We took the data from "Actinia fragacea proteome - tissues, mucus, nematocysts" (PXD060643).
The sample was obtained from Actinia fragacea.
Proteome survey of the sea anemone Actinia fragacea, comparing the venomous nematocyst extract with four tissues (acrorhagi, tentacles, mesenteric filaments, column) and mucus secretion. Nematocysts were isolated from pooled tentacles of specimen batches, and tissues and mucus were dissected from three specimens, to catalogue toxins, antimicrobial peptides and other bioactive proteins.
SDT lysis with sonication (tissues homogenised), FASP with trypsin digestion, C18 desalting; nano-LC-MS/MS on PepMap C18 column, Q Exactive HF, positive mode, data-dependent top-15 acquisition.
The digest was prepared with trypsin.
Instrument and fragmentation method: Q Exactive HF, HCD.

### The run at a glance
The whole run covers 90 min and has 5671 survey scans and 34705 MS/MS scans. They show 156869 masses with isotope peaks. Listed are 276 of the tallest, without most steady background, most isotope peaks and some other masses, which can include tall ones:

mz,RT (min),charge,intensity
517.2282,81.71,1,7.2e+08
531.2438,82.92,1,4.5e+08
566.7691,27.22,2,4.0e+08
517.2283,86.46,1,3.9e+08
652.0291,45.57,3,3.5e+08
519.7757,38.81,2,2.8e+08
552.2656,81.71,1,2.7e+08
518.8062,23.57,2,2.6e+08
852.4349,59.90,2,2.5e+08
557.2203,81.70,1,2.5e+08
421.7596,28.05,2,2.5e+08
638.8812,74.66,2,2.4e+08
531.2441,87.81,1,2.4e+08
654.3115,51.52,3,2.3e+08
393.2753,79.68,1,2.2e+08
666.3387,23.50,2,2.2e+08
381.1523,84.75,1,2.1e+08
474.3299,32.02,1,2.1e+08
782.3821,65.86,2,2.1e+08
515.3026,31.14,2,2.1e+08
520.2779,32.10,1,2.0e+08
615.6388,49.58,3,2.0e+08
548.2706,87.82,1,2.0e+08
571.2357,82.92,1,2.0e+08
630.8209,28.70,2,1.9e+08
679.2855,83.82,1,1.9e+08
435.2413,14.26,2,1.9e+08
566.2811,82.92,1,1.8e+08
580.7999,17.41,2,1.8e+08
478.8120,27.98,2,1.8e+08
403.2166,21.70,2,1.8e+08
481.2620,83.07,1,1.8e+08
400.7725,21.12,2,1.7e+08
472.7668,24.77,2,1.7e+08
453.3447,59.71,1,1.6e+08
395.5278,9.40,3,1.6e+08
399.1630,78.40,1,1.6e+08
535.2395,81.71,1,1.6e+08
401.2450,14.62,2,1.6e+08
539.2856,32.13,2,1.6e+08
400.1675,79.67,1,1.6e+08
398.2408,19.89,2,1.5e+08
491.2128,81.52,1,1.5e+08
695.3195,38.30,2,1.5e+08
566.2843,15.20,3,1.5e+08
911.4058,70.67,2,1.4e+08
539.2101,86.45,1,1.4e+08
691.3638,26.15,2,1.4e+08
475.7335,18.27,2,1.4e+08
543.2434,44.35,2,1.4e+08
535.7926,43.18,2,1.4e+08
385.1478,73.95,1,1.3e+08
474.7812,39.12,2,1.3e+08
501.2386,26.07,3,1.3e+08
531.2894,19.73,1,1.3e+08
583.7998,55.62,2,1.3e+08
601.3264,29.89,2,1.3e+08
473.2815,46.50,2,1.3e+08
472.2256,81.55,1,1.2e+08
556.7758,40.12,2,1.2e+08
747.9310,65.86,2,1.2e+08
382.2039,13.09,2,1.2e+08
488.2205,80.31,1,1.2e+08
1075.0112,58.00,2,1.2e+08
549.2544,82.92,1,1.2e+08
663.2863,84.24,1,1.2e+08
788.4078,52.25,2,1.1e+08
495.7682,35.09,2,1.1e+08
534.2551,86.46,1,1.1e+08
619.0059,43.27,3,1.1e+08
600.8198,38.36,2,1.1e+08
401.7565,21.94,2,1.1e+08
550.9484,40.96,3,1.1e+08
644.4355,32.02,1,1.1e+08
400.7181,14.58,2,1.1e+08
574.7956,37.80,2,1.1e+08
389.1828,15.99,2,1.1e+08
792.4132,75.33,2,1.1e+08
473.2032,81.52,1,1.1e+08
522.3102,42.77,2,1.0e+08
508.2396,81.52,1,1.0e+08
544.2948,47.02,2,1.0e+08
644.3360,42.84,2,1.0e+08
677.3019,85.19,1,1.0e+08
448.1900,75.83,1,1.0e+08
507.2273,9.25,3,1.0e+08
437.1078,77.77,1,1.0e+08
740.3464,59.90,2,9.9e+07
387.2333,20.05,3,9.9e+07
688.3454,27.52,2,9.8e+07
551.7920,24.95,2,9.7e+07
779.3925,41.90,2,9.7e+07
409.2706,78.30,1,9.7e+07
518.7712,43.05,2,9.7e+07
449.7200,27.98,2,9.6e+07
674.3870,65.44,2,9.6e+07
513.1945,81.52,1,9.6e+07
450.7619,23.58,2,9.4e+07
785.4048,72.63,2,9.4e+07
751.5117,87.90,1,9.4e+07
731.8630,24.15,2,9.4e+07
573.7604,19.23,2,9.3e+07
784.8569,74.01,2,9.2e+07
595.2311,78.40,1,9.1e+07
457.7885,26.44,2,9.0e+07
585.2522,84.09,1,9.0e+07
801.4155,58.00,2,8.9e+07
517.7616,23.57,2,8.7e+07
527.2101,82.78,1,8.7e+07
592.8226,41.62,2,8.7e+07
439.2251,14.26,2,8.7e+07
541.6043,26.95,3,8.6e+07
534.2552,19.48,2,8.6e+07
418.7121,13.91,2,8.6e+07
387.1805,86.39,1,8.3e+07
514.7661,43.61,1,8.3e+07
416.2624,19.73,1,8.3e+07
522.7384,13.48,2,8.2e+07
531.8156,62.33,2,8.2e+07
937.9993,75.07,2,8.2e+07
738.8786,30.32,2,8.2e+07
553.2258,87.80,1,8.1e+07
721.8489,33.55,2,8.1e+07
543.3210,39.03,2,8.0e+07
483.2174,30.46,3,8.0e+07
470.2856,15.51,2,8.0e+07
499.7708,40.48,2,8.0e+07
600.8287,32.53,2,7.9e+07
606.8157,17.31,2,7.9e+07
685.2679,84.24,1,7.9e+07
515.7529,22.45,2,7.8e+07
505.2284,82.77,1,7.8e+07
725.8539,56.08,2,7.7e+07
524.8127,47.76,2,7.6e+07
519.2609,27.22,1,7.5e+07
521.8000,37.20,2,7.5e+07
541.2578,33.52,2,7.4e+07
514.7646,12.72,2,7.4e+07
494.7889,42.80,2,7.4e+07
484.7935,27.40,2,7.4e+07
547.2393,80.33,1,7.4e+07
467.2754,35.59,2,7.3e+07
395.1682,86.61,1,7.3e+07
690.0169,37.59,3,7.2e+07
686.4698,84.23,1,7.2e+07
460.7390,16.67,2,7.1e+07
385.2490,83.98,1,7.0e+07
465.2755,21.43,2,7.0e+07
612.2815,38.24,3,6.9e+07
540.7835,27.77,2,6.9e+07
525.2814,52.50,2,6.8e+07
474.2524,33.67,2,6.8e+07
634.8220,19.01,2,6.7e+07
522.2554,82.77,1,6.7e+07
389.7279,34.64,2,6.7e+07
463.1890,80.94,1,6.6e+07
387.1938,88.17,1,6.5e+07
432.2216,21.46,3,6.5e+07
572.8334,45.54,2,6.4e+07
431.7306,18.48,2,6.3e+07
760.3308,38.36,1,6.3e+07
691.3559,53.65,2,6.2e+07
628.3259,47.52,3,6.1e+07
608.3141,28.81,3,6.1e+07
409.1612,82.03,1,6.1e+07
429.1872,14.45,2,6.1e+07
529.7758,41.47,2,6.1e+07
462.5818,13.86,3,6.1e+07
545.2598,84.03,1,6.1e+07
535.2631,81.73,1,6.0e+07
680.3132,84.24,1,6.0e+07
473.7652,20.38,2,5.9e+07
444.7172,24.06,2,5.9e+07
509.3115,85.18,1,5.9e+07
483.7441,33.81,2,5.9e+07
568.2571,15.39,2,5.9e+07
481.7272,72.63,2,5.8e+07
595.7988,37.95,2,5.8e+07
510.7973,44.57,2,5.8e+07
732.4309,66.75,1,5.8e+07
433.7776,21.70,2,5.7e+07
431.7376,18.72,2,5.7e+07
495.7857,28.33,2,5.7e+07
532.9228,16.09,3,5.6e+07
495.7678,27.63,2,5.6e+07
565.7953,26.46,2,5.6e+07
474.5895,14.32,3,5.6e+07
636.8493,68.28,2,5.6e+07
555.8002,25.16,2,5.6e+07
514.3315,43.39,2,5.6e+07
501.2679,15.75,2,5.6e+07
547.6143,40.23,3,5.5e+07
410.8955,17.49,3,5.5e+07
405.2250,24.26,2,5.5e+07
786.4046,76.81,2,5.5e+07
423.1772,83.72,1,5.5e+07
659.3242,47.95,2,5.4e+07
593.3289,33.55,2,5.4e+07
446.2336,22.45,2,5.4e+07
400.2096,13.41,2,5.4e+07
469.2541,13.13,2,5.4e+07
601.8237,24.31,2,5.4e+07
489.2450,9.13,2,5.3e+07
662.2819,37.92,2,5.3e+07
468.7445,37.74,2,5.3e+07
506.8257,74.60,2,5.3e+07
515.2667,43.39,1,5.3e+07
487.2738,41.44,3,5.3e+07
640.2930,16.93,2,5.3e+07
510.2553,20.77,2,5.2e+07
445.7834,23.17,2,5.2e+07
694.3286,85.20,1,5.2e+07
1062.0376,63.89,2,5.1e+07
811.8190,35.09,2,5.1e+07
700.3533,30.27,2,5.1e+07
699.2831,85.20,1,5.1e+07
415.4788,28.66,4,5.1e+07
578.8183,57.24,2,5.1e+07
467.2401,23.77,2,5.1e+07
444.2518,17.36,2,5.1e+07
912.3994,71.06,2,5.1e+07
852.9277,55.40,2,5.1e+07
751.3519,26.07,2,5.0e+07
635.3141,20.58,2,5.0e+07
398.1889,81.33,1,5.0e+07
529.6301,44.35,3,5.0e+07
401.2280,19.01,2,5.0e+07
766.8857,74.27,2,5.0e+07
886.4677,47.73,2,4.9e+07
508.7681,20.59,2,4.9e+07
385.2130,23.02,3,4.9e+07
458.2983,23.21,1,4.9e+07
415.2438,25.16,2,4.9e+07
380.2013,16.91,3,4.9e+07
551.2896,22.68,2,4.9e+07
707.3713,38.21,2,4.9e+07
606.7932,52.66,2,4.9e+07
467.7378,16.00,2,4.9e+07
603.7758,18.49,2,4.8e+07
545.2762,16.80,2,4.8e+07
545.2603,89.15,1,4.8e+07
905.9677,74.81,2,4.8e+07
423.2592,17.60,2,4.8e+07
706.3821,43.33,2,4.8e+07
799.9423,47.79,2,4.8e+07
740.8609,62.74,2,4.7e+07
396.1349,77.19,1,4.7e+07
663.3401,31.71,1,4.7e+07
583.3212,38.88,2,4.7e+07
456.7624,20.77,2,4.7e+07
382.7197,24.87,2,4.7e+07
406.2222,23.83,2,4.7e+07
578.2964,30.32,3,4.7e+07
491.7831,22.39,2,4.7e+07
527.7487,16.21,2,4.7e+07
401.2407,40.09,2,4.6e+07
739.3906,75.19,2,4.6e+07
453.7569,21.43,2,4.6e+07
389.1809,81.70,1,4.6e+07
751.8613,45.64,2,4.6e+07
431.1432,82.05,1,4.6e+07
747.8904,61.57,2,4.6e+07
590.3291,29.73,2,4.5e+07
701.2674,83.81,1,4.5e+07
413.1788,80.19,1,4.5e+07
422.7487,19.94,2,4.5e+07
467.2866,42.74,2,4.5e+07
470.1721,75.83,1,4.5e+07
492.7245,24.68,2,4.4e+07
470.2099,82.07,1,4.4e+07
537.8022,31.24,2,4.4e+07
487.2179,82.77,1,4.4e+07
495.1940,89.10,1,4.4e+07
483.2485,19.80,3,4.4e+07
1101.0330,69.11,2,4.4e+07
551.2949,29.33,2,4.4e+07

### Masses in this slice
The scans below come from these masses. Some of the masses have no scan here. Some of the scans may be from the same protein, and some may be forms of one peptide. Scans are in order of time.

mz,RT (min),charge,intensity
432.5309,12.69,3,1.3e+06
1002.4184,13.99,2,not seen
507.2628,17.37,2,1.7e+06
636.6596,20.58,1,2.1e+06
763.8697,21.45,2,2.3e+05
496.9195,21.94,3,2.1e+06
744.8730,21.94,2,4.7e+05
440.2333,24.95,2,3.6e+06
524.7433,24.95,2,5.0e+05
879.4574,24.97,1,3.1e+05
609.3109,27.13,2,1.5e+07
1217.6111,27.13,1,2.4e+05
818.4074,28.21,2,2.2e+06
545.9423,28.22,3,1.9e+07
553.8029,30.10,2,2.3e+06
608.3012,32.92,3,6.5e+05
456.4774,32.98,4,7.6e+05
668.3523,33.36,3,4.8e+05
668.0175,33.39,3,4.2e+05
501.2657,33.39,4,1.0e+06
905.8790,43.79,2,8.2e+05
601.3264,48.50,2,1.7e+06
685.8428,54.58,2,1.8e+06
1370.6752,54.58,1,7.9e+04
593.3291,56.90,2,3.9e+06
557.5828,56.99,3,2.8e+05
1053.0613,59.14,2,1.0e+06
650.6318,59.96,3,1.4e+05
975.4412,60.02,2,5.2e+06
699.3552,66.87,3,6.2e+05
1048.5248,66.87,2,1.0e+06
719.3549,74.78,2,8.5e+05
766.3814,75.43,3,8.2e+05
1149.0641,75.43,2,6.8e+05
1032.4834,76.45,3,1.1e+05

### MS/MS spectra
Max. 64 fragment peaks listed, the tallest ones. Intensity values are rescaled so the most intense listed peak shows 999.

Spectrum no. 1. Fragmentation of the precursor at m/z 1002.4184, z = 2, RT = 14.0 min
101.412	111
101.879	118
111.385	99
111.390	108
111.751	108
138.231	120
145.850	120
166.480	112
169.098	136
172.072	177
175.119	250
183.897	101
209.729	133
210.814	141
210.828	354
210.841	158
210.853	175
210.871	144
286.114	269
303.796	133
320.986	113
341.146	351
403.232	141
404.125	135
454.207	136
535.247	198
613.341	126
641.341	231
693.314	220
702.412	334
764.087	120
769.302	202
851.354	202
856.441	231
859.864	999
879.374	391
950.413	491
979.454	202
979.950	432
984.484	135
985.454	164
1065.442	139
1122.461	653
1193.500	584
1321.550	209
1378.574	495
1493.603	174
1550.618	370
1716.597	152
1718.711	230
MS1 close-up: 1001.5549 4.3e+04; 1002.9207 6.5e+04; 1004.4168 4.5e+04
Sequence: NGNPAGDGQAGDAGEGTSGTDR, probability 99%
From: Protein DD3-3-like (LOC116291290, A0A6P8HH88, Actinia tenebrosa)
Fragment matches: int PA = 169.098 | b2 = 172.072 | y1 = 175.119 | b3 = 286.114 | int PAGD = 341.146 | b5 = 454.207 | y5 = 535.247 | y7 = 693.314 | y19-NH3 2+ = 851.354 | y19 2+ = 859.864 | y9 = 879.374 | y10 = 950.413 | y11 = 1065.442 | y12 = 1122.461 | y13 = 1193.500 | y14 = 1321.550 | y15 = 1378.574 | y16 = 1493.603 | y17 = 1550.618 | y19 = 1718.711

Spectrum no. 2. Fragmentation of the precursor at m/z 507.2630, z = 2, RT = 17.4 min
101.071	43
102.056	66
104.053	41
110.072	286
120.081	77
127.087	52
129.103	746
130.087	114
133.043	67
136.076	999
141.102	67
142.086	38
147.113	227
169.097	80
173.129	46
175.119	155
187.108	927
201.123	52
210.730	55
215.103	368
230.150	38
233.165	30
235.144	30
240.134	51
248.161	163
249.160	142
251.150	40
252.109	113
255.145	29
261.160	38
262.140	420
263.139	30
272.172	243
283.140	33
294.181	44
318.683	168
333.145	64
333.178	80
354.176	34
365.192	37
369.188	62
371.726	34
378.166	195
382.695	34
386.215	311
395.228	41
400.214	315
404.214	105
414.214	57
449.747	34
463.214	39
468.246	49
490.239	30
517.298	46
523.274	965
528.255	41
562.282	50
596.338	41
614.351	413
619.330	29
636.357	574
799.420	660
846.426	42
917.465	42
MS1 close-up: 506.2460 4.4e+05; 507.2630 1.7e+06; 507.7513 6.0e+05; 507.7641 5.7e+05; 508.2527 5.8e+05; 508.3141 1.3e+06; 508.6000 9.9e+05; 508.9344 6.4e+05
Sequence: DVYLHNPR, probability 99%
From: Protein DD3-3-like (LOC116291290, A0A6P8HH88, Actinia tenebrosa)
Fragment matches: immonium H = 110.072 | immonium Y = 136.076 | y1 = 175.119 | a2 = 187.108 | b2 = 215.103 | int VY-CO = 235.144 | int LH = 251.150 | int HN = 252.109 | y2-NH3 = 255.145 | y4 2+ = 262.140 | int VY = 263.139 | y2 = 272.172 | y5 2+ = 318.683 | int LHN = 365.192 | y3-NH3 = 369.188 | b3 = 378.166 | y3 = 386.215 | y6 2+ = 400.214 | int YLH = 414.214 | y7 2+ = 449.747 | y4 = 523.274 | int YLHN = 528.255 | y5-NH3 = 619.330 | y5 = 636.357 | y6 = 799.420

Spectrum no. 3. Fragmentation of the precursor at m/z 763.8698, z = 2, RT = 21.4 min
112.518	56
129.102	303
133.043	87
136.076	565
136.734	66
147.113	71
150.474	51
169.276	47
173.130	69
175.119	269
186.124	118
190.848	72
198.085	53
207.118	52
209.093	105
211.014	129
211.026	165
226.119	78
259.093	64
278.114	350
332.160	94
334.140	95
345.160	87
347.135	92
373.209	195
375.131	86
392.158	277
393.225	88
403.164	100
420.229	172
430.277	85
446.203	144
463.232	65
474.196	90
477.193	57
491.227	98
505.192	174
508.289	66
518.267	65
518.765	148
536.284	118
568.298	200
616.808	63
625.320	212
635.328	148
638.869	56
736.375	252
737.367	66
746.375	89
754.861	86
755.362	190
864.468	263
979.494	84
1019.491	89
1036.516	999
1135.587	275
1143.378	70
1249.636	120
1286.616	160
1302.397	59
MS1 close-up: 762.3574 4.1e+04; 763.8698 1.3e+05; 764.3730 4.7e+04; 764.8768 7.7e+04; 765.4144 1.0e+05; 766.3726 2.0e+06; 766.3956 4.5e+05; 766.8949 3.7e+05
Sequence: GGYNVGDKTNQAFR, probability 99%
From: Protein DD3-3-like (LOC116291290, A0A6P8HH88, Actinia tenebrosa)
Fragment matches: immonium Y = 136.076 | y1 = 175.119 | b3 = 278.114 | b4-NH3 = 375.131 | b4 = 392.158 | y3 = 393.225 | a5 = 463.232 | b5-NH3 = 474.196 | b5 = 491.227 | y9 2+ = 518.765 | y10 2+ = 568.298 | y11-NH3 2+ = 616.808 | y11 2+ = 625.320 | y5 = 635.328 | y6 = 736.375 | p-H2O 2+ = 754.861 | p-NH3 2+ = 755.362 | y7 = 864.468 | y8 = 979.494 | y9-NH3 = 1019.491 | y9 = 1036.516 | y10 = 1135.587 | y11 = 1249.636

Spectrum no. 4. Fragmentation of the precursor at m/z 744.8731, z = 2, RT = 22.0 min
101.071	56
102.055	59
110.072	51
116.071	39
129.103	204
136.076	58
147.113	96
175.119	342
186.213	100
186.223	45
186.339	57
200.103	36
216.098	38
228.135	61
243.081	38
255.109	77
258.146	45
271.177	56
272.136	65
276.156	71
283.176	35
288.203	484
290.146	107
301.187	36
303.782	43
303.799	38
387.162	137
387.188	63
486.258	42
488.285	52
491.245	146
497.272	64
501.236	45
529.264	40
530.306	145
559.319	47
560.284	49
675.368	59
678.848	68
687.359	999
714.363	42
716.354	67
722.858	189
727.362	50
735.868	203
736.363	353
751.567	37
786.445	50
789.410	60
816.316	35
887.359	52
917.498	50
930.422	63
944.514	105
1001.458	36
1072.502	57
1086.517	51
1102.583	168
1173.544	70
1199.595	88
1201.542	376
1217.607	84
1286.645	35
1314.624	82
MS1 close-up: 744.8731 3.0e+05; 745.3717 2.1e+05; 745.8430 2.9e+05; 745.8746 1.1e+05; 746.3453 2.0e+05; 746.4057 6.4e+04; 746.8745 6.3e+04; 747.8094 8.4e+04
Sequence: DRDGTGTVQAAELR, probability 99%
From: Myosin-2 essential light chain-like (LOC116297489, A0A6P8I212, Actinia tenebrosa)
Fragment matches: immonium Q = 101.071 | immonium E = 102.055 | y1 = 175.119 | int QA = 200.103 | int GTG = 216.098 | int VQ = 228.135 | b2-NH3 = 255.109 | int GTV = 258.146 | y2-NH3 = 271.177 | b2 = 272.136 | y2 = 288.203 | b3 = 387.162 | y4 = 488.285 | b10 2+ = 501.236 | y5 = 559.319 | y13-NH3 2+ = 678.848 | y13 2+ = 687.359 | p-H2O 2+ = 735.868 | p-NH3 2+ = 736.363 | y7 = 786.445 | b9 = 930.422 | y9 = 944.514 | b10 = 1001.458 | b11 = 1072.502 | y11 = 1102.583 | a12 = 1173.544 | y12-H2O = 1199.595 | b12 = 1201.542 | y12 = 1217.607 | b13 = 1314.624

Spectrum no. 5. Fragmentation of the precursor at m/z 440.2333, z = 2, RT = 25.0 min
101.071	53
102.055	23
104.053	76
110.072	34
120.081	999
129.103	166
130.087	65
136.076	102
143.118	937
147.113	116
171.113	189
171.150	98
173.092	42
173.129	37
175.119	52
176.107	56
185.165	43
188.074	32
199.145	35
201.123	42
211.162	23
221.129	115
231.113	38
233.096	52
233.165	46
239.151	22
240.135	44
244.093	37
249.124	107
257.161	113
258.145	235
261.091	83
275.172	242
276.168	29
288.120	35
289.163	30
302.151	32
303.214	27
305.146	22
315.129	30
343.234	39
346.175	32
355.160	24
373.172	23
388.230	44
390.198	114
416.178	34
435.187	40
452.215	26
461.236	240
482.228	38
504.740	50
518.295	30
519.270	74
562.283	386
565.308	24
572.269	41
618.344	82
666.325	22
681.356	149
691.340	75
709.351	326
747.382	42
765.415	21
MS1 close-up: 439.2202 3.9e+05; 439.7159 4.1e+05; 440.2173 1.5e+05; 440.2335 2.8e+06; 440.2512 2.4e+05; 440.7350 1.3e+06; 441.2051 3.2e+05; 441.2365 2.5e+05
Sequence: GLFTADQK, probability 99%
From: Protein DD3-3-like (LOC116291290, A0A6P8HH88, Actinia tenebrosa)
Fragment matches: immonium Q = 101.071 | immonium F = 120.081 | y1-H2O = 129.103 | y1-NH3 = 130.087 | a2 = 143.118 | y1 = 147.113 | b2 = 171.113 | int TA = 173.092 | int FT-CO = 221.129 | int FT-H2O = 231.113 | int DQ = 244.093 | int FT = 249.124 | y2-H2O = 257.161 | y2-NH3 = 258.145 | y2 = 275.172 | int TAD = 288.120 | int ADQ = 315.129 | y6-H2O 2+ = 346.175 | y3-NH3 = 373.172 | y3 = 390.198 | int TADQ = 416.178 | int FTAD = 435.187 | y4 = 461.236 | y5 = 562.283 | y6-H2O = 691.340 | y6 = 709.351

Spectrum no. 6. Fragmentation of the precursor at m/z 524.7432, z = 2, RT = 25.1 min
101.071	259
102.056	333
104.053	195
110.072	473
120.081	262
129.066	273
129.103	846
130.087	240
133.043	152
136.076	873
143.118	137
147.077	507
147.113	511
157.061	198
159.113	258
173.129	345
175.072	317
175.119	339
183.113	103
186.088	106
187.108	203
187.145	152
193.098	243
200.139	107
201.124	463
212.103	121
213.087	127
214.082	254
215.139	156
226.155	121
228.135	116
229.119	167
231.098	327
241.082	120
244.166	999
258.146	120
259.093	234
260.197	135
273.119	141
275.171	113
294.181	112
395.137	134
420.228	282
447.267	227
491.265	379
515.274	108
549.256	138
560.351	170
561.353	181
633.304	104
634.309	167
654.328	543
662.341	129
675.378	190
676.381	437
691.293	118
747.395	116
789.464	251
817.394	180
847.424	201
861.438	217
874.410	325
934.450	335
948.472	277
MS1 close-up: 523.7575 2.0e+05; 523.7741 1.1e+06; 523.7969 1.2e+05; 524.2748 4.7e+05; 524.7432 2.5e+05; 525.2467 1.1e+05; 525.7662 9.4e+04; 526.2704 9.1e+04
Sequence: SSGYYAC[Carbamidomethyl]LK, probability 99%
From: Protein DD3-3-like (LOC116291290, A0A6P8HH88, Actinia tenebrosa)
Fragment matches: y1-H2O = 129.103 | y1-NH3 = 130.087 | immonium C(cam) = 133.043 | immonium Y = 136.076 | a2 = 147.077 | y1 = 147.113 | b2-H2O = 157.061 | b2 = 175.072 | b3-H2O = 214.082 | y2 = 260.197 | int YAC[Carbamidomethyl] = 395.137 | y3 = 420.228 | y4 = 491.265 | y5 = 654.328 | y6 = 817.394 | y7 = 874.410

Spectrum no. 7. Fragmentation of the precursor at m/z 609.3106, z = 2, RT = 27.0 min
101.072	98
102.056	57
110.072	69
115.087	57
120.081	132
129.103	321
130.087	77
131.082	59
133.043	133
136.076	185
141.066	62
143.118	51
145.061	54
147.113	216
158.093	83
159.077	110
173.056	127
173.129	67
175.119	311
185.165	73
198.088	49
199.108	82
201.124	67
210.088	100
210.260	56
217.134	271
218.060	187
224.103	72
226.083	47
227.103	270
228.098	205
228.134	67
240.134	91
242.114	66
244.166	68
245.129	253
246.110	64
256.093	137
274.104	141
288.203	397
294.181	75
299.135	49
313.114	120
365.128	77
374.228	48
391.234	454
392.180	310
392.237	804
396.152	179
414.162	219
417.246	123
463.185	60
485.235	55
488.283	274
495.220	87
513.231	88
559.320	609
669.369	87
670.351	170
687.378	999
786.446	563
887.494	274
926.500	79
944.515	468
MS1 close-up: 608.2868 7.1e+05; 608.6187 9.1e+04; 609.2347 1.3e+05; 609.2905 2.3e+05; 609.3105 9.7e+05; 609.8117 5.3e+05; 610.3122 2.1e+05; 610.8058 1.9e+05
Relative to scan 4, the neutral mass is about 271.12 Da lighter. Recurring here: that scan's y1, y2, y4, y5, y7 and y9.
Sequence: DGTGTVQAAELR, probability 99%
From: Myosin-2 essential light chain-like (LOC116297489, A0A6P8I212, Actinia tenebrosa)
Fragment matches: immonium Q = 101.072 | immonium E = 102.056 | int GT-CO = 131.082 | int GT-H2O = 141.066 | a2 = 145.061 | y1-NH3 = 158.093 | int GT = 159.077 | b2 = 173.056 | int TV-CO = 173.129 | y1 = 175.119 | int TV = 201.124 | int VQ = 228.134 | a3 = 246.110 | b3-H2O = 256.093 | b3 = 274.104 | y2 = 288.203 | b4-H2O = 313.114 | b5-H2O = 414.162 | y3 = 417.246 | y4 = 488.283 | b6-H2O = 513.231 | y5 = 559.320 | y6-H2O = 669.369 | y6-NH3 = 670.351 | y6 = 687.378 | y7 = 786.446 | y8 = 887.494 | y9-H2O = 926.500 | y9 = 944.515

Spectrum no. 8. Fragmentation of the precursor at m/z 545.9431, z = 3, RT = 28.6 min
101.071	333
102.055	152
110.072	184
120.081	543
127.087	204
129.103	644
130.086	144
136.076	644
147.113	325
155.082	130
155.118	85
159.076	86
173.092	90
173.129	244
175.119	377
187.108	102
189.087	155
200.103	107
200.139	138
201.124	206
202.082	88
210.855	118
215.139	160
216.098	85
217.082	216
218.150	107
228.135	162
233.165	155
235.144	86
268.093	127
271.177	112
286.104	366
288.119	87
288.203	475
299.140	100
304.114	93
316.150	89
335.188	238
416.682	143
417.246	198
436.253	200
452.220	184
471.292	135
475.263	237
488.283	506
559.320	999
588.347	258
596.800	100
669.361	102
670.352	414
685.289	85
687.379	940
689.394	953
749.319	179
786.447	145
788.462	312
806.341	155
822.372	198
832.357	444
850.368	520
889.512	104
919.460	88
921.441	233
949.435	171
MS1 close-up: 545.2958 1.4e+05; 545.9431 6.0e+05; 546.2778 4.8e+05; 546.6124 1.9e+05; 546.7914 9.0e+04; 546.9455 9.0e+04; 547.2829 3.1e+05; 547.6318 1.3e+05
Compared with scan 4, this peptide measures about 147.08 Da heavier. Recurring here: scan 4's y1, y2, y4, y5 and y7.
Sequence: FDRDGTGTVQAAELR, probability 99%
From: Myosin-2 essential light chain-like (LOC116297489, A0A6P8I212, Actinia tenebrosa)
Fragment matches: immonium Q = 101.071 | immonium E = 102.055 | immonium F = 120.081 | int GT = 159.076 | int TV-CO = 173.129 | y1 = 175.119 | int QA = 200.103 | int VQ-CO = 200.139 | int TV = 201.124 | int GTG = 216.098 | int VQ = 228.135 | y2-NH3 = 271.177 | y2 = 288.203 | y6-H2O 2+ = 335.188 | b8-H2O 2+ = 416.682 | y3 = 417.246 | y4 = 488.283 | y5 = 559.320 | y6-NH3 = 670.352 | y6 = 687.379 | b7 = 749.319 | y7 = 786.447 | a8 = 822.372 | b8-H2O = 832.357 | b8 = 850.368 | a9 = 921.441 | b9 = 949.435

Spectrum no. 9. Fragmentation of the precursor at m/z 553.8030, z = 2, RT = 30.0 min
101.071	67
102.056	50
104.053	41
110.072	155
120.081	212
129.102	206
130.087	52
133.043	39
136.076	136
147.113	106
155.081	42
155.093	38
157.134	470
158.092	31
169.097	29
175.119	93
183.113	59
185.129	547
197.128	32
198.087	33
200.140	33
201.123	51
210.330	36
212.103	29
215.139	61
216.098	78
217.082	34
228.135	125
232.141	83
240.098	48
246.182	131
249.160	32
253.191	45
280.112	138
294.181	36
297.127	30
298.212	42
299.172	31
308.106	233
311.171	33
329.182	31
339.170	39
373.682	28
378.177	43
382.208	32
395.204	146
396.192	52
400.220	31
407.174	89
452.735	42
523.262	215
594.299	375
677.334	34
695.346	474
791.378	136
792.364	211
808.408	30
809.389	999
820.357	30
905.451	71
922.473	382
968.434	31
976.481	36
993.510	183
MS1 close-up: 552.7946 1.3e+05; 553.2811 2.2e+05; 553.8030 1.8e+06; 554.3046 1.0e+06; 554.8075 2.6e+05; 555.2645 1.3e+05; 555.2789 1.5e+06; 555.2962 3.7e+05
Sequence: LAINTAQYGR, probability 99%
From: Protein DD3-3-like (LOC116291290, A0A6P8HH88, Actinia tenebrosa)
Fragment matches: immonium Q = 101.071 | immonium Y = 136.076 | a2 = 157.134 | y1-NH3 = 158.092 | y1 = 175.119 | b2 = 185.129 | int NT-H2O = 198.087 | int IN-CO = 200.140 | int NT = 216.098 | int IN = 228.135 | y2 = 232.141 | b3 = 298.212 | int AIN = 299.172 | int INT-H2O = 311.171 | int INT = 329.182 | y6-H2O 2+ = 339.170 | y3-NH3 = 378.177 | y3 = 395.204 | y7-H2O 2+ = 396.192 | int AINT = 400.220 | y8-H2O 2+ = 452.735 | y4 = 523.262 | y5 = 594.299 | y6-H2O = 677.334 | y6 = 695.346 | y7-H2O = 791.378 | y7-NH3 = 792.364 | y7 = 809.389 | y8-NH3 = 905.451 | y8 = 922.473 | y9-NH3 = 976.481 | y9 = 993.510

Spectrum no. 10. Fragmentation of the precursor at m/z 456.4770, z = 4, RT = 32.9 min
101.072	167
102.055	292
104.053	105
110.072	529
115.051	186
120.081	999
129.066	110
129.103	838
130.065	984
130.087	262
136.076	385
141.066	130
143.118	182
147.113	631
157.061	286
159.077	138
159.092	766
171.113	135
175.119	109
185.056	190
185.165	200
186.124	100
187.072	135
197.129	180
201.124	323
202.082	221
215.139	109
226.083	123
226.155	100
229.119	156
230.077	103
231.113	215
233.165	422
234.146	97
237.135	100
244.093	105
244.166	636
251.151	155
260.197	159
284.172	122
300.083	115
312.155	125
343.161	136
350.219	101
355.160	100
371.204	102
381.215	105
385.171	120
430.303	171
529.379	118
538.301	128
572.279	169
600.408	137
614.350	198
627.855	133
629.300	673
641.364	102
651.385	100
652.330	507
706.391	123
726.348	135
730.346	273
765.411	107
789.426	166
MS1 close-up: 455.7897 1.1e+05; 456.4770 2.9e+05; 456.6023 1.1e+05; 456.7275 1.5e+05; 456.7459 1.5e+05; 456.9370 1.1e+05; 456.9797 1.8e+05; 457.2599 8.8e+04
Sequence: SNDLLHVQWTGSNSHK, probability 90%
From: Protein DD3-3-like (LOC116291290, A0A6P8HH88, Actinia tenebrosa)
Fragment matches: immonium Q = 101.072 | immonium H = 110.072 | y1-H2O = 129.103 | y1-NH3 = 130.087 | y1 = 147.113 | immonium W = 159.092 | b2-NH3 = 185.056 | b2 = 202.082 | y2 = 284.172 | b3-NH3 = 300.083 | int NDL = 343.161 | int LHV = 350.219 | y3 = 371.204 | y5 = 572.279 | y6 = 629.300 | y7 = 730.346

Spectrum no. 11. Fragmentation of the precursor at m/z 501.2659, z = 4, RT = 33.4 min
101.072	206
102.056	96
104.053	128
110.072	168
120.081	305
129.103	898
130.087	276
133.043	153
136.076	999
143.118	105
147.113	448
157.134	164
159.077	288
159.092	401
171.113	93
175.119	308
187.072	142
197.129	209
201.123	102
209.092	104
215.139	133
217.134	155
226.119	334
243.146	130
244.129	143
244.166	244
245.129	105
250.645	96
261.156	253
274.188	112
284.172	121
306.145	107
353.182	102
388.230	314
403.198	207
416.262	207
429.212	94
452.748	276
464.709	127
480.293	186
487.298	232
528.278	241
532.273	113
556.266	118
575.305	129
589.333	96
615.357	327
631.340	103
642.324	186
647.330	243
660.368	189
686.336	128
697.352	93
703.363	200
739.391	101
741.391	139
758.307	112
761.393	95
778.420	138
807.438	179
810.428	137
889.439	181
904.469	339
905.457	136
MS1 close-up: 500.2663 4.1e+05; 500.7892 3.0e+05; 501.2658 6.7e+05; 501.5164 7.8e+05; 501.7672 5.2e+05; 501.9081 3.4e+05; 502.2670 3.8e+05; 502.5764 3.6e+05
Sequence: DANKVPEDKNIYNLNVR, probability 99%
From: Protein DD3-3-like (LOC116291290, A0A6P8HH88, Actinia tenebrosa)
Fragment matches: immonium E = 102.056 | immonium Y = 136.076 | a2 = 159.077 | y1 = 175.119 | b2 = 187.072 | y2 = 274.188 | y3 = 388.230 | b4 = 429.212 | b5 = 528.278 | y5 = 615.357 | int PEDKNI = 697.352 | y6-NH3 = 761.393 | y6 = 778.420 | b16-H2O 2+ = 905.457

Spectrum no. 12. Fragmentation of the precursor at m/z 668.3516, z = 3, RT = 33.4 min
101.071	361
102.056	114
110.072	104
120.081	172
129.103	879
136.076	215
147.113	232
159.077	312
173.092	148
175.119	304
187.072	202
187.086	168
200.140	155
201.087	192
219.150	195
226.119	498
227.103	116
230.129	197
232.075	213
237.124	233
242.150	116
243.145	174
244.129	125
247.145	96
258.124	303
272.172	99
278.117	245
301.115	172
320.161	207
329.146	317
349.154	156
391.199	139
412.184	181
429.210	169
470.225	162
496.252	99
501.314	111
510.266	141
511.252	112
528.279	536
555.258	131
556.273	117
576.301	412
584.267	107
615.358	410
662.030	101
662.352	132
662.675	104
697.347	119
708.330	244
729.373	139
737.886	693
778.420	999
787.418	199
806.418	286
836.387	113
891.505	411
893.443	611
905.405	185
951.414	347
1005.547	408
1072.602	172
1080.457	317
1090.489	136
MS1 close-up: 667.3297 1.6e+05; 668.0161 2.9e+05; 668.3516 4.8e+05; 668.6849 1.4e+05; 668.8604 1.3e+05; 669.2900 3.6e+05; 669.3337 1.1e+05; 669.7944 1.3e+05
Sequence: DANKVPEDKNIYNLNVR as its M+1 isotope, probability 99%
From: Protein DD3-3-like (LOC116291290, A0A6P8HH88, Actinia tenebrosa)
Fragment matches: immonium E = 102.056 | immonium Y = 136.076 | a2 = 159.077 | y1 = 175.119 | b2 = 187.072 | b3 = 301.115 | int NIY = 391.199 | b4-NH3 = 412.184 | b4 = 429.210 | int PEDK = 470.225 | y4 = 501.314 | b5-H2O = 510.266 | b5-NH3 = 511.252 | b5 = 528.279 | b10 2+ = 556.273 | int PEDKN = 584.267 | y5 = 615.358 | int PEDKNI = 697.347 | y12-NH3 2+ = 729.373 | y12 2+ = 737.886 | y6 = 778.420 | y13 2+ = 787.418 | y7 = 891.505 | y8 = 1005.547

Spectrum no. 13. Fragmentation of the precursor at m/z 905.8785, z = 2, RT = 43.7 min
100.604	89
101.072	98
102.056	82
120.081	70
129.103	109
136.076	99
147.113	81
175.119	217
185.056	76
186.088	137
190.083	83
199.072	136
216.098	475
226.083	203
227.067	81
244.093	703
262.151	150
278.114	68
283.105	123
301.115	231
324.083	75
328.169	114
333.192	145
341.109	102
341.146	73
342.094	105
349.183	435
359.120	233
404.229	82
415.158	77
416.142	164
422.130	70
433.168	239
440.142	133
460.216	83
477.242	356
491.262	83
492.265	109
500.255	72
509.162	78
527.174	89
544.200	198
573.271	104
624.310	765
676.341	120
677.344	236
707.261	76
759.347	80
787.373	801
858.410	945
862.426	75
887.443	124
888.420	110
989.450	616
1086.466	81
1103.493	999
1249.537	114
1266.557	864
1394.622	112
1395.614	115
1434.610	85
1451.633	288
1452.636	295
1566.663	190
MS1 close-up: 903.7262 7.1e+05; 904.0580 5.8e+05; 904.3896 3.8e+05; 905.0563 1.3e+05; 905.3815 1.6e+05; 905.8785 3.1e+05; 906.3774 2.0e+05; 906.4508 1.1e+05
Sequence: NEDGQYNMAYFQSSR as its M+1 isotope, probability 99%
From: Protein DD3-3-like (LOC116291290, A0A6P8HH88, Actinia tenebrosa)
Fragment matches: immonium Q = 101.072 | immonium E = 102.056 | immonium F = 120.081 | immonium Y = 136.076 | y1 = 175.119 | int GQ = 186.088 | a2 = 216.098 | b2-H2O = 226.083 | b2-NH3 = 227.067 | b2 = 244.093 | y2 = 262.151 | int YN = 278.114 | int DGQ = 301.115 | b3-H2O = 341.109 | b3-NH3 = 342.094 | y3 = 349.183 | b3 = 359.120 | b4 = 416.142 | y4-NH3 = 460.216 | y4 = 477.242 | b5-NH3 = 527.174 | b5 = 544.200 | y5 = 624.310 | b6 = 707.261 | y6 = 787.373 | y7 = 858.410 | y8 = 989.450 | y9-NH3 = 1086.466 | y9 = 1103.493 | y10-NH3 = 1249.537 | y10 = 1266.557 | y11 = 1394.622 | y11 isotope = 1395.614 | y12-NH3 = 1434.610 | y12 = 1451.633 | y12 isotope = 1452.636 | y13 = 1566.663

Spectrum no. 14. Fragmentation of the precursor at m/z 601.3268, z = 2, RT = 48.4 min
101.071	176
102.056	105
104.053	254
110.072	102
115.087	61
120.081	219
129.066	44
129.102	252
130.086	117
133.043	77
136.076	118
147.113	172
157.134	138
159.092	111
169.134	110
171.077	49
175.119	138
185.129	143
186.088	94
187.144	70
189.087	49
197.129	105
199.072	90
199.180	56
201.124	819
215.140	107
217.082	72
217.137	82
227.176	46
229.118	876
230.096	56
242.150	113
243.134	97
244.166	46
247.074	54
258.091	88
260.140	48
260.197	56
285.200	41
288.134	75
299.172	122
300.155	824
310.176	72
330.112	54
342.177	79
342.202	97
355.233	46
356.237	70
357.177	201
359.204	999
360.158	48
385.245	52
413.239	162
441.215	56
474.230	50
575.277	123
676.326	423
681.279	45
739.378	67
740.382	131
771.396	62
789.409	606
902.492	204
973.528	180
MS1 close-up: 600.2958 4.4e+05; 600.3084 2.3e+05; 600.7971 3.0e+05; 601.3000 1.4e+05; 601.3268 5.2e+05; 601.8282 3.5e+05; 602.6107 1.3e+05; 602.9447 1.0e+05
Sequence: DIAILTTDPSR, probability 99%
From: Protein DD3-3-like (LOC116291290, A0A6P8HH88, Actinia tenebrosa)
Fragment matches: int IA-CO = 157.134 | y1 = 175.119 | int IA = 185.129 | int LT-CO = 187.144 | int TD-CO = 189.087 | int LT-H2O = 197.129 | int TD-H2O = 199.072 | int IL-CO = 199.180 | a2 = 201.124 | int LT = 215.140 | int TD = 217.082 | int IL = 227.176 | b2 = 229.118 | b3 = 300.155 | y3-NH3 = 342.177 | y3 = 359.204 | a4 = 385.245 | b4 = 413.239 | y4 = 474.230 | y5 = 575.277 | y6 = 676.326 | y7-H2O = 771.396 | y7 = 789.409 | y8 = 902.492 | y9 = 973.528

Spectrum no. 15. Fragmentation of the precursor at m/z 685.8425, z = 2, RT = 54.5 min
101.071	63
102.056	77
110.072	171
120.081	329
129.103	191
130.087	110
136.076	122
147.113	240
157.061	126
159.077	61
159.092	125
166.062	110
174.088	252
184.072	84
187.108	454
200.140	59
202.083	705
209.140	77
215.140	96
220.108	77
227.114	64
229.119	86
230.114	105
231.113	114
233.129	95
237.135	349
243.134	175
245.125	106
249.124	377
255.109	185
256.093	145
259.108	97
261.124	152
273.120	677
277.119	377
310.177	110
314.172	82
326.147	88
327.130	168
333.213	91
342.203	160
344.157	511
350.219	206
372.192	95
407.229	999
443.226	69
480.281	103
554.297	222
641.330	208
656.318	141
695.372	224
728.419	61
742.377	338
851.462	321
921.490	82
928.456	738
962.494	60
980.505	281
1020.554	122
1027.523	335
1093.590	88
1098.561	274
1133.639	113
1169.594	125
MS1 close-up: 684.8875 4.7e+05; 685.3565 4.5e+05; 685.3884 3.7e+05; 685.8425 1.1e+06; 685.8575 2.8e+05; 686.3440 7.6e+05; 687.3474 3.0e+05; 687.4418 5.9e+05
Sequence: NSAAVWTSFPYK, probability 99%
From: Protein DD3-3-like (LOC116291290, A0A6P8HH88, Actinia tenebrosa)
Fragment matches: immonium F = 120.081 | y1-H2O = 129.103 | y1-NH3 = 130.087 | immonium Y = 136.076 | y1 = 147.113 | int SA = 159.077 | immonium W = 159.092 | a2 = 174.088 | b2-H2O = 184.072 | b2 = 202.083 | int SAA = 230.114 | int PY-CO = 233.129 | a3 = 245.125 | b3-H2O = 255.109 | b3-NH3 = 256.093 | int PY = 261.124 | b3 = 273.120 | y2 = 310.177 | b4-H2O = 326.147 | b4-NH3 = 327.130 | b4 = 344.157 | y3 = 407.229 | b5 = 443.226 | y4 = 554.297 | y5 = 641.330 | y6 = 742.377 | y7 = 928.456 | y8 = 1027.523 | y9 = 1098.561 | y10 = 1169.594

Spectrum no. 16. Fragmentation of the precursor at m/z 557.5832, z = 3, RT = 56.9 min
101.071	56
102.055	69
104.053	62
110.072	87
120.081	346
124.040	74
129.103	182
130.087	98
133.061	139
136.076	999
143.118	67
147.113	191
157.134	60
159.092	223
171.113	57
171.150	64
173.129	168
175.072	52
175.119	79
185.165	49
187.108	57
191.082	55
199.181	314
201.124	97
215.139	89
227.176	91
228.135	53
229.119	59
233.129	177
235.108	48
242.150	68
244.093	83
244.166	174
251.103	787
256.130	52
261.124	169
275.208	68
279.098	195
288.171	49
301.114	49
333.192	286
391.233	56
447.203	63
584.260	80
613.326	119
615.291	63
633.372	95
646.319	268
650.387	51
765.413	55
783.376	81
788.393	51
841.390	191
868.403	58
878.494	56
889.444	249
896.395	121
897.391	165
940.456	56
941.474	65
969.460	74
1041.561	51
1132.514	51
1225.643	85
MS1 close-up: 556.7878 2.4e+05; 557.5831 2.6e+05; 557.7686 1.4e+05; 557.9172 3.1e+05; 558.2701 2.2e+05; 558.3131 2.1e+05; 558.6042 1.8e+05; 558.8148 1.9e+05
Sequence: DYYPYWHPTDWK, probability 99%
From: Protein DD3-3-like (LOC116291290, A0A6P8HH88, Actinia tenebrosa)
Fragment matches: immonium H = 110.072 | y1-H2O = 129.103 | y1-NH3 = 130.087 | immonium Y = 136.076 | y1 = 147.113 | immonium W = 159.092 | int YP-CO = 233.129 | a2 = 251.103 | int YP = 261.124 | b2 = 279.098 | y2 = 333.192 | int PYW = 447.203 | int PYWH = 584.260 | y9 2+ = 615.291 | y5 = 646.319 | y6 = 783.376 | y7 = 969.460 | y8 = 1132.514

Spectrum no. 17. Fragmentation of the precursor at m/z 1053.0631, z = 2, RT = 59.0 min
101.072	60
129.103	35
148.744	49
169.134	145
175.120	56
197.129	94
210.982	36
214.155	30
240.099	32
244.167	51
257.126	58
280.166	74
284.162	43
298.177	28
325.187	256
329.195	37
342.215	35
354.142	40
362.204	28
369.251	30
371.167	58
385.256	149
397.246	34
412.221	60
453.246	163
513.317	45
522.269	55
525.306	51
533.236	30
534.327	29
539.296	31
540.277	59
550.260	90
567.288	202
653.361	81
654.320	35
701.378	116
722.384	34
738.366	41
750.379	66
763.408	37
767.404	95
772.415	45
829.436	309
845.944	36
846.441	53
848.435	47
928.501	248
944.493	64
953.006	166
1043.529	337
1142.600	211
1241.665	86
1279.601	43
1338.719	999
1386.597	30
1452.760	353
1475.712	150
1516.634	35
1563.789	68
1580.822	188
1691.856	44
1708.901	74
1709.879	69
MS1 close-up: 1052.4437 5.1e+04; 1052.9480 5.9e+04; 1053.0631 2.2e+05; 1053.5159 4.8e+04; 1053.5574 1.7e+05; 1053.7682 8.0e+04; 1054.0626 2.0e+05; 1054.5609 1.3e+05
Sequence: ISPVQQNPVVDVGAGMQPLR, probability 99%
From: Protein DD3-3-like (LOC116291290, A0A6P8HH88, Actinia tenebrosa)
Fragment matches: immonium Q = 101.072 | int PV-CO = 169.134 | y1 = 175.120 | int PV = 197.129 | int QQ = 257.126 | b3-H2O = 280.166 | int SPV = 284.162 | b3 = 298.177 | int PVQ = 325.187 | a4 = 369.251 | int QQN = 371.167 | y3 = 385.256 | b4 = 397.246 | int SPVQ = 412.221 | int PVQQ = 453.246 | y4 = 513.317 | y10 2+ = 522.269 | b5 = 525.306 | int PVQQN = 567.288 | b6 = 653.361 | y6 = 701.378 | b7-NH3 = 750.379 | b7 = 767.404 | y7 = 772.415 | y8 = 829.436 | y16-H2O 2+ = 845.944 | b8-H2O = 846.441 | y9 = 928.501 | y18-NH3 2+ = 944.493 | y18 2+ = 953.006 | y10 = 1043.529 | y11 = 1142.600 | y12 = 1241.665 | y13 = 1338.719 | y14 = 1452.760 | y15-NH3 = 1563.789 | y15 = 1580.822 | y16-NH3 = 1691.856 | y16 = 1708.901

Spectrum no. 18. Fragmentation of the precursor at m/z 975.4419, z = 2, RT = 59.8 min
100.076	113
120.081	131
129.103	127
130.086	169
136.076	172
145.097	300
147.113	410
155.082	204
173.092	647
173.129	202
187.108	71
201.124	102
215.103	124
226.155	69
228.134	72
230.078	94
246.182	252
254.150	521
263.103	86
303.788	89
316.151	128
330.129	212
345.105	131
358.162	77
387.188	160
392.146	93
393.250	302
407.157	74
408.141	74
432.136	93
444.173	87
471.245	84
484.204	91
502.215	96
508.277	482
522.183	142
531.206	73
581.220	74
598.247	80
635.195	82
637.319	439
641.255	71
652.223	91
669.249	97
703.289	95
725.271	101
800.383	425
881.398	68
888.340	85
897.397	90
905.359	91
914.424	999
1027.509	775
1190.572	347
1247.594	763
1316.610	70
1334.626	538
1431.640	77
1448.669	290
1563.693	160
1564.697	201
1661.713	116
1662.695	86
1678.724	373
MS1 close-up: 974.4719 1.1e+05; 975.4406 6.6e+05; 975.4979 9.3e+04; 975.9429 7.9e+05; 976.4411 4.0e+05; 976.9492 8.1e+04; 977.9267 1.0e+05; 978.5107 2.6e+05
Sequence: ATVDDNSGYINYEDFVK, probability 99%
From: Myosin-2 essential light chain-like (LOC116297489, A0A6P8I212, Actinia tenebrosa)
Fragment matches: immonium F = 120.081 | y1-H2O = 129.103 | y1-NH3 = 130.086 | immonium Y = 136.076 | a2 = 145.097 | y1 = 147.113 | b2-H2O = 155.082 | b2 = 173.092 | int TV-CO = 173.129 | int VD-CO = 187.108 | int TV = 201.124 | int VD = 215.103 | int IN = 228.134 | int DN = 230.078 | y2 = 246.182 | b3-H2O = 254.150 | int DF = 263.103 | int TVD = 316.151 | int VDD = 330.129 | int DDN = 345.105 | b4 = 387.188 | int EDF = 392.146 | y3 = 393.250 | int NYE = 407.157 | int YED = 408.141 | int DDNS = 432.136 | int VDDN = 444.173 | b5-H2O = 484.204 | b5 = 502.215 | y4 = 508.277 | int NYED = 522.183 | b6-H2O = 598.247 | y5 = 637.319 | b7 = 703.289 | y6 = 800.383 | y7-NH3 = 897.397 | b9-H2O = 905.359 | y7 = 914.424 | y8 = 1027.509 | y9 = 1190.572 | y10 = 1247.594 | y11-H2O = 1316.610 | y11 = 1334.626 | y12-NH3 = 1431.640 | y12 = 1448.669 | y13 = 1563.693 | y13 isotope = 1564.697 | y14 = 1678.724

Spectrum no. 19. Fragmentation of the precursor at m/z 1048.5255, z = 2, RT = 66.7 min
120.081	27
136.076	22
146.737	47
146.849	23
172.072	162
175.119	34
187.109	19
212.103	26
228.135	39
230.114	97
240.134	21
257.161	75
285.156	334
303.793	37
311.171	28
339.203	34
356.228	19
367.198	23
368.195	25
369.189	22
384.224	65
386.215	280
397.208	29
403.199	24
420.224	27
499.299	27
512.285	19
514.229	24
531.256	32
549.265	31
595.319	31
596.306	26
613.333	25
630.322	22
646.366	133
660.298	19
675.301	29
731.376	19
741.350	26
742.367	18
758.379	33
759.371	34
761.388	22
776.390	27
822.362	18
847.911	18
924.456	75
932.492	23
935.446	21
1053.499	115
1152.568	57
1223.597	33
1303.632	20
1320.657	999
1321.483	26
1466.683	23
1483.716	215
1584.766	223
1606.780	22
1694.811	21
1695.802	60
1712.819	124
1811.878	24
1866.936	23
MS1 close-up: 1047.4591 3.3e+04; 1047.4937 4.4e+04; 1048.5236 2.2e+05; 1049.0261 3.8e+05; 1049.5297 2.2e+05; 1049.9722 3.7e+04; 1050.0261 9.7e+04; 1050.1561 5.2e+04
Sequence: GNIVQTYPAVEYDFIPNR, probability 99%
From: Protein DD3-3-like (LOC116291290, A0A6P8HH88, Actinia tenebrosa)
Fragment matches: immonium F = 120.081 | immonium Y = 136.076 | b2 = 172.072 | y1 = 175.119 | int PN = 212.103 | int NI = 228.135 | int QT = 230.114 | a3 = 257.161 | b3 = 285.156 | a4 = 356.228 | b4-NH3 = 367.198 | y3-NH3 = 369.189 | b4 = 384.224 | y3 = 386.215 | int PAVE = 397.208 | y4 = 499.299 | b5 = 512.285 | b6-H2O = 595.319 | b6-NH3 = 596.306 | b6 = 613.333 | y5 = 646.366 | int PAVEYD = 675.301 | y12 2+ = 742.367 | b7-H2O = 758.379 | b7-NH3 = 759.371 | y6 = 761.388 | b7 = 776.390 | y14-H2O 2+ = 847.911 | y7 = 924.456 | y8 = 1053.499 | y9 = 1152.568 | y10 = 1223.597 | y11-NH3 = 1303.632 | y11 = 1320.657 | y12-NH3 = 1466.683 | y12 = 1483.716 | y13 = 1584.766 | y14-H2O = 1694.811 | y14-NH3 = 1695.802 | y14 = 1712.819 | y15 = 1811.878

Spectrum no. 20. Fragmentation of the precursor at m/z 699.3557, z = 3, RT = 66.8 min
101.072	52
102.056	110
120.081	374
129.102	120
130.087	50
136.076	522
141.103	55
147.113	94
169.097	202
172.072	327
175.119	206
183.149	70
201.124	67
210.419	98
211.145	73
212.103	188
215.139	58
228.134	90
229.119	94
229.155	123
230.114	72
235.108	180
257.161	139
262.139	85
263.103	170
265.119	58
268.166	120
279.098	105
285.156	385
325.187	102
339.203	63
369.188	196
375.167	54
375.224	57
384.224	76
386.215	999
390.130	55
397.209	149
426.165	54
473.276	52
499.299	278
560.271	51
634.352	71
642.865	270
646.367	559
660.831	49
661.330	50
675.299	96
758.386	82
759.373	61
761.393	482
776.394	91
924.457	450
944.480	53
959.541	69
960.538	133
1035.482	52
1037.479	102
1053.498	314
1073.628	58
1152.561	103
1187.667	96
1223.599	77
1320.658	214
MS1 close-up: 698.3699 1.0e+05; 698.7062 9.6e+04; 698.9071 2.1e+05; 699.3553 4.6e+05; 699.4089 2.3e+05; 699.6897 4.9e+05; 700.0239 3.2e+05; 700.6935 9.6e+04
The same neutral mass as scan 19, in a different charge state and at about the same time. Shared peaks include that scan's y4, y5, y6, y7, y8, y9, y10 and y11.
Sequence: GNIVQTYPAVEYDFIPNR, probability 99%
From: Protein DD3-3-like (LOC116291290, A0A6P8HH88, Actinia tenebrosa)
Fragment matches: immonium Q = 101.072 | immonium E = 102.056 | immonium F = 120.081 | immonium Y = 136.076 | int PA-CO = 141.103 | int PA = 169.097 | b2 = 172.072 | y1 = 175.119 | int IP-CO = 183.149 | int VE-CO = 201.124 | int IP = 211.145 | int PN = 212.103 | int NI = 228.134 | int VE = 229.119 | int QT = 230.114 | int DF-CO = 235.108 | a3 = 257.161 | int DF = 263.103 | int TY = 265.119 | int PAV = 268.166 | int YD = 279.098 | b3 = 285.156 | int IPN = 325.187 | y3-NH3 = 369.188 | b4 = 384.224 | y3 = 386.215 | int PAVE = 397.209 | int YDF = 426.165 | y4 = 499.299 | int PAVEY = 560.271 | y5 = 646.367 | y11 2+ = 660.831 | y11 2+ isotope = 661.330 | int PAVEYD = 675.299 | b7-H2O = 758.386 | b7-NH3 = 759.373 | y6 = 761.393 | b7 = 776.394 | y7 = 924.457 | b9 = 944.480 | y8-H2O = 1035.482 | y8 = 1053.498 | y9 = 1152.561 | y10 = 1223.599 | y11 = 1320.658

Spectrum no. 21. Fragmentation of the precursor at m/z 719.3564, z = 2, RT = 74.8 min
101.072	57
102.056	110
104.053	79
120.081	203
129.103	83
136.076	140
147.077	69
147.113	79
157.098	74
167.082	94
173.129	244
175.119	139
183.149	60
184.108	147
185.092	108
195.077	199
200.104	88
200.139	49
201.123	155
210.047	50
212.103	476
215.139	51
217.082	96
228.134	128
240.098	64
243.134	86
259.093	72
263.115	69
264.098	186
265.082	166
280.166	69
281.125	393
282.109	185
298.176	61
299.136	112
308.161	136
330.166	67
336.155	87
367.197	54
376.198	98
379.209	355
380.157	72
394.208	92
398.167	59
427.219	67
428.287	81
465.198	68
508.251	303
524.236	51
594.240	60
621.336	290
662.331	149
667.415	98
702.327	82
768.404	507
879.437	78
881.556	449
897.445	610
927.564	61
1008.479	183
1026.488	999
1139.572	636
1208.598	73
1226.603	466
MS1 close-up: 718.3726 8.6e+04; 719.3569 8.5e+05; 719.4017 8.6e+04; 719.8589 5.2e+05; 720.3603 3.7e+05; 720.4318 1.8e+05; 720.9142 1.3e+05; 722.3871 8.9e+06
Sequence: NPSLEEFIEGFR, probability 99%
From: Myosin-2 essential light chain-like (LOC116297489, A0A6P8I212, Actinia tenebrosa)
Fragment matches: immonium E = 102.056 | immonium F = 120.081 | int PS-CO = 157.098 | int PS-H2O = 167.082 | int SL-CO = 173.129 | y1 = 175.119 | a2 = 184.108 | int PS = 185.092 | b2-NH3 = 195.077 | int SL = 201.123 | b2 = 212.103 | int LE-CO = 215.139 | int LE = 243.134 | int EE = 259.093 | int PSL-H2O = 280.166 | b3-H2O = 281.125 | b3-NH3 = 282.109 | int PSL = 298.176 | b3 = 299.136 | int SLE = 330.166 | y3 = 379.209 | b4-H2O = 394.208 | int PSLE = 427.219 | y4 = 508.251 | b5-NH3 = 524.236 | y5 = 621.336 | y11 2+ = 662.331 | y6 = 768.404 | y7-H2O = 879.437 | y7 = 897.445 | y8-H2O = 1008.479 | y8 = 1026.488 | y9 = 1139.572 | y10-H2O = 1208.598 | y10 = 1226.603

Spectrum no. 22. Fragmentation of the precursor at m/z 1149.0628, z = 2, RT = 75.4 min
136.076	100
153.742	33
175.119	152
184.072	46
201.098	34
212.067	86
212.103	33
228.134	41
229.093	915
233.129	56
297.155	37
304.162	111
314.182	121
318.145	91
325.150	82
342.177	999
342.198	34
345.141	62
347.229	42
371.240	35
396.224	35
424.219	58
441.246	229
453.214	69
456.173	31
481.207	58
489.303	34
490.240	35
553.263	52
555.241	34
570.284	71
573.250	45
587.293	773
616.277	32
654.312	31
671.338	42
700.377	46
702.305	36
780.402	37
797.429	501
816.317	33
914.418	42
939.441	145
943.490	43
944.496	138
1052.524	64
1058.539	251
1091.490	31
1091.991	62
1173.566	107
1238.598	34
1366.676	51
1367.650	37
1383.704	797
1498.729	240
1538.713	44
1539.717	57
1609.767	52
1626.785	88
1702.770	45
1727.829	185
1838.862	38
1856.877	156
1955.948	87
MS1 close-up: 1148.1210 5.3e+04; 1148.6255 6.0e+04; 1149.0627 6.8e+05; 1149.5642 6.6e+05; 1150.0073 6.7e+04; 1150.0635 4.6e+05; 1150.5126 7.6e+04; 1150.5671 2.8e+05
Sequence: NNIVETQDPLDNFPLPWER, probability 99%
From: Protein DD3-3-like (LOC116291290, A0A6P8HH88, Actinia tenebrosa)
Fragment matches: y1 = 175.119 | a2 = 201.098 | b2-NH3 = 212.067 | int NI = 228.134 | b2 = 229.093 | y2 = 304.162 | a3 = 314.182 | b3-NH3 = 325.150 | b3 = 342.177 | int TQD = 345.141 | b4-NH3 = 424.219 | b4 = 441.246 | y3 = 490.240 | b5-NH3 = 553.263 | b5 = 570.284 | y4 = 587.293 | b6-NH3 = 654.312 | b6 = 671.338 | y5 = 700.377 | y6-NH3 = 780.402 | y6 = 797.429 | b8 = 914.418 | y7 = 944.496 | y8 = 1058.539 | y9 = 1173.566 | y11-NH3 = 1366.676 | y11 = 1383.704 | y12 = 1498.729 | y13-NH3 = 1609.767 | y13 = 1626.785 | y14 = 1727.829 | y15-H2O = 1838.862 | y15 = 1856.877 | y16 = 1955.948

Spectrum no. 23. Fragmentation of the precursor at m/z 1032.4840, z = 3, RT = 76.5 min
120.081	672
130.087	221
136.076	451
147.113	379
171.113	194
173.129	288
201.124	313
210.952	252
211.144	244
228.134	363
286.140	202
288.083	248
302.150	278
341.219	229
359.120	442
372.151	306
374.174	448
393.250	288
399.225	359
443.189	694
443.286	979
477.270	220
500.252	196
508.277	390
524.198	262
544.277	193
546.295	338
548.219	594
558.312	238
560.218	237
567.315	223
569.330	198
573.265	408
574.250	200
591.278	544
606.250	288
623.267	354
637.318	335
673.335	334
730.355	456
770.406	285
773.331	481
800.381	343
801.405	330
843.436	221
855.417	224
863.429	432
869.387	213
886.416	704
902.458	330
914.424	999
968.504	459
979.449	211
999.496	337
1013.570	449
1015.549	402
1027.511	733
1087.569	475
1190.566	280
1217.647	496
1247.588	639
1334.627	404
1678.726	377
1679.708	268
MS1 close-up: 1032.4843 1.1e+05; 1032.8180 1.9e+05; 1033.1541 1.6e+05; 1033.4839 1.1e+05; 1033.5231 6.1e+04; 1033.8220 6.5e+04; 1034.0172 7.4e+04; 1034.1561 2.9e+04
Sequence: unknown

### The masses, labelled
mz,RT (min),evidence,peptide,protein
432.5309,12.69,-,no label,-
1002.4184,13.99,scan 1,NGNPAGDGQAGDAGEGTSGTDR,Protein DD3-3-like (A0A6P8HH88)
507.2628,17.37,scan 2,DVYLHNPR,Protein DD3-3-like (A0A6P8HH88)
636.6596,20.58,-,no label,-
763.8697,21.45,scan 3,GGYNVGDKTNQAFR,Protein DD3-3-like (A0A6P8HH88)
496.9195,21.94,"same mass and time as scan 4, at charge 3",DRDGTGTVQAAELR,Myosin-2 essential light chain-like (A0A6P8I212)
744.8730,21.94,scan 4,DRDGTGTVQAAELR,Myosin-2 essential light chain-like (A0A6P8I212)
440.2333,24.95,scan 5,GLFTADQK,Protein DD3-3-like (A0A6P8HH88)
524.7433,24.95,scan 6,SSGYYAC[Carbamidomethyl]LK,Protein DD3-3-like (A0A6P8HH88)
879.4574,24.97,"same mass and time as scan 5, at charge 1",GLFTADQK,Protein DD3-3-like (A0A6P8HH88)
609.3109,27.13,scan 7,DGTGTVQAAELR,Myosin-2 essential light chain-like (A0A6P8I212)
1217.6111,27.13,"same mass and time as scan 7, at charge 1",DGTGTVQAAELR,Myosin-2 essential light chain-like (A0A6P8I212)
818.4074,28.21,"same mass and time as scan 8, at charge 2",FDRDGTGTVQAAELR,Myosin-2 essential light chain-like (A0A6P8I212)
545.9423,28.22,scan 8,FDRDGTGTVQAAELR,Myosin-2 essential light chain-like (A0A6P8I212)
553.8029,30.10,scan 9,LAINTAQYGR,Protein DD3-3-like (A0A6P8HH88)
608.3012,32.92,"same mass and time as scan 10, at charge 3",SNDLLHVQWTGSNSHK,Protein DD3-3-like (A0A6P8HH88)
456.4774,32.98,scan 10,SNDLLHVQWTGSNSHK,Protein DD3-3-like (A0A6P8HH88)
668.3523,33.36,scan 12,DANKVPEDKNIYNLNVR as its M+1 isotope,Protein DD3-3-like (A0A6P8HH88)
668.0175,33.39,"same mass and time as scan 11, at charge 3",DANKVPEDKNIYNLNVR,Protein DD3-3-like (A0A6P8HH88)
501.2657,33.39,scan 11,DANKVPEDKNIYNLNVR,Protein DD3-3-like (A0A6P8HH88)
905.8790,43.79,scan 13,NEDGQYNMAYFQSSR as its M+1 isotope,Protein DD3-3-like (A0A6P8HH88)
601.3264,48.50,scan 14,DIAILTTDPSR,Protein DD3-3-like (A0A6P8HH88)
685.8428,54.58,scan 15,NSAAVWTSFPYK,Protein DD3-3-like (A0A6P8HH88)
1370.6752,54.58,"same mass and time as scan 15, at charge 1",NSAAVWTSFPYK,Protein DD3-3-like (A0A6P8HH88)
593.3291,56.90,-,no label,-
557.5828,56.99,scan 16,DYYPYWHPTDWK,Protein DD3-3-like (A0A6P8HH88)
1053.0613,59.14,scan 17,ISPVQQNPVVDVGAGMQPLR,Protein DD3-3-like (A0A6P8HH88)
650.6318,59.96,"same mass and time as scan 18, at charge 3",ATVDDNSGYINYEDFVK,Myosin-2 essential light chain-like (A0A6P8I212)
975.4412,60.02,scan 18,ATVDDNSGYINYEDFVK,Myosin-2 essential light chain-like (A0A6P8I212)
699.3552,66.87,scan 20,GNIVQTYPAVEYDFIPNR,Protein DD3-3-like (A0A6P8HH88)
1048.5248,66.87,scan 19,GNIVQTYPAVEYDFIPNR,Protein DD3-3-like (A0A6P8HH88)
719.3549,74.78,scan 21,NPSLEEFIEGFR,Myosin-2 essential light chain-like (A0A6P8I212)
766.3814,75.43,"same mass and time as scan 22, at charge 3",NNIVETQDPLDNFPLPWER,Protein DD3-3-like (A0A6P8HH88)
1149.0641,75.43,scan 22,NNIVETQDPLDNFPLPWER,Protein DD3-3-like (A0A6P8HH88)
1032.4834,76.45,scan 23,no label,-

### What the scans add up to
- Scans 1, 2, 3, 5, 6, 9, 10, 11, 12, 13, 14, 15, 16, 17, 19, 20 and 22: 15 peptides of Protein DD3-3-like (LOC116291290, A0A6P8HH88, Actinia tenebrosa). These scans cover residues 20-27, 55-83, 191-198, 225-247, 406-435, 450-466, 470-487, 492-548, 554-565 and 579-587 of its 649 residues.
- Scans 4, 7, 8, 18 and 21: 5 peptides of Myosin-2 essential light chain-like (LOC116297489, A0A6P8I212, Actinia tenebrosa). These scans cover residues 78-89, 91-105 and 125-141 of its 146 residues.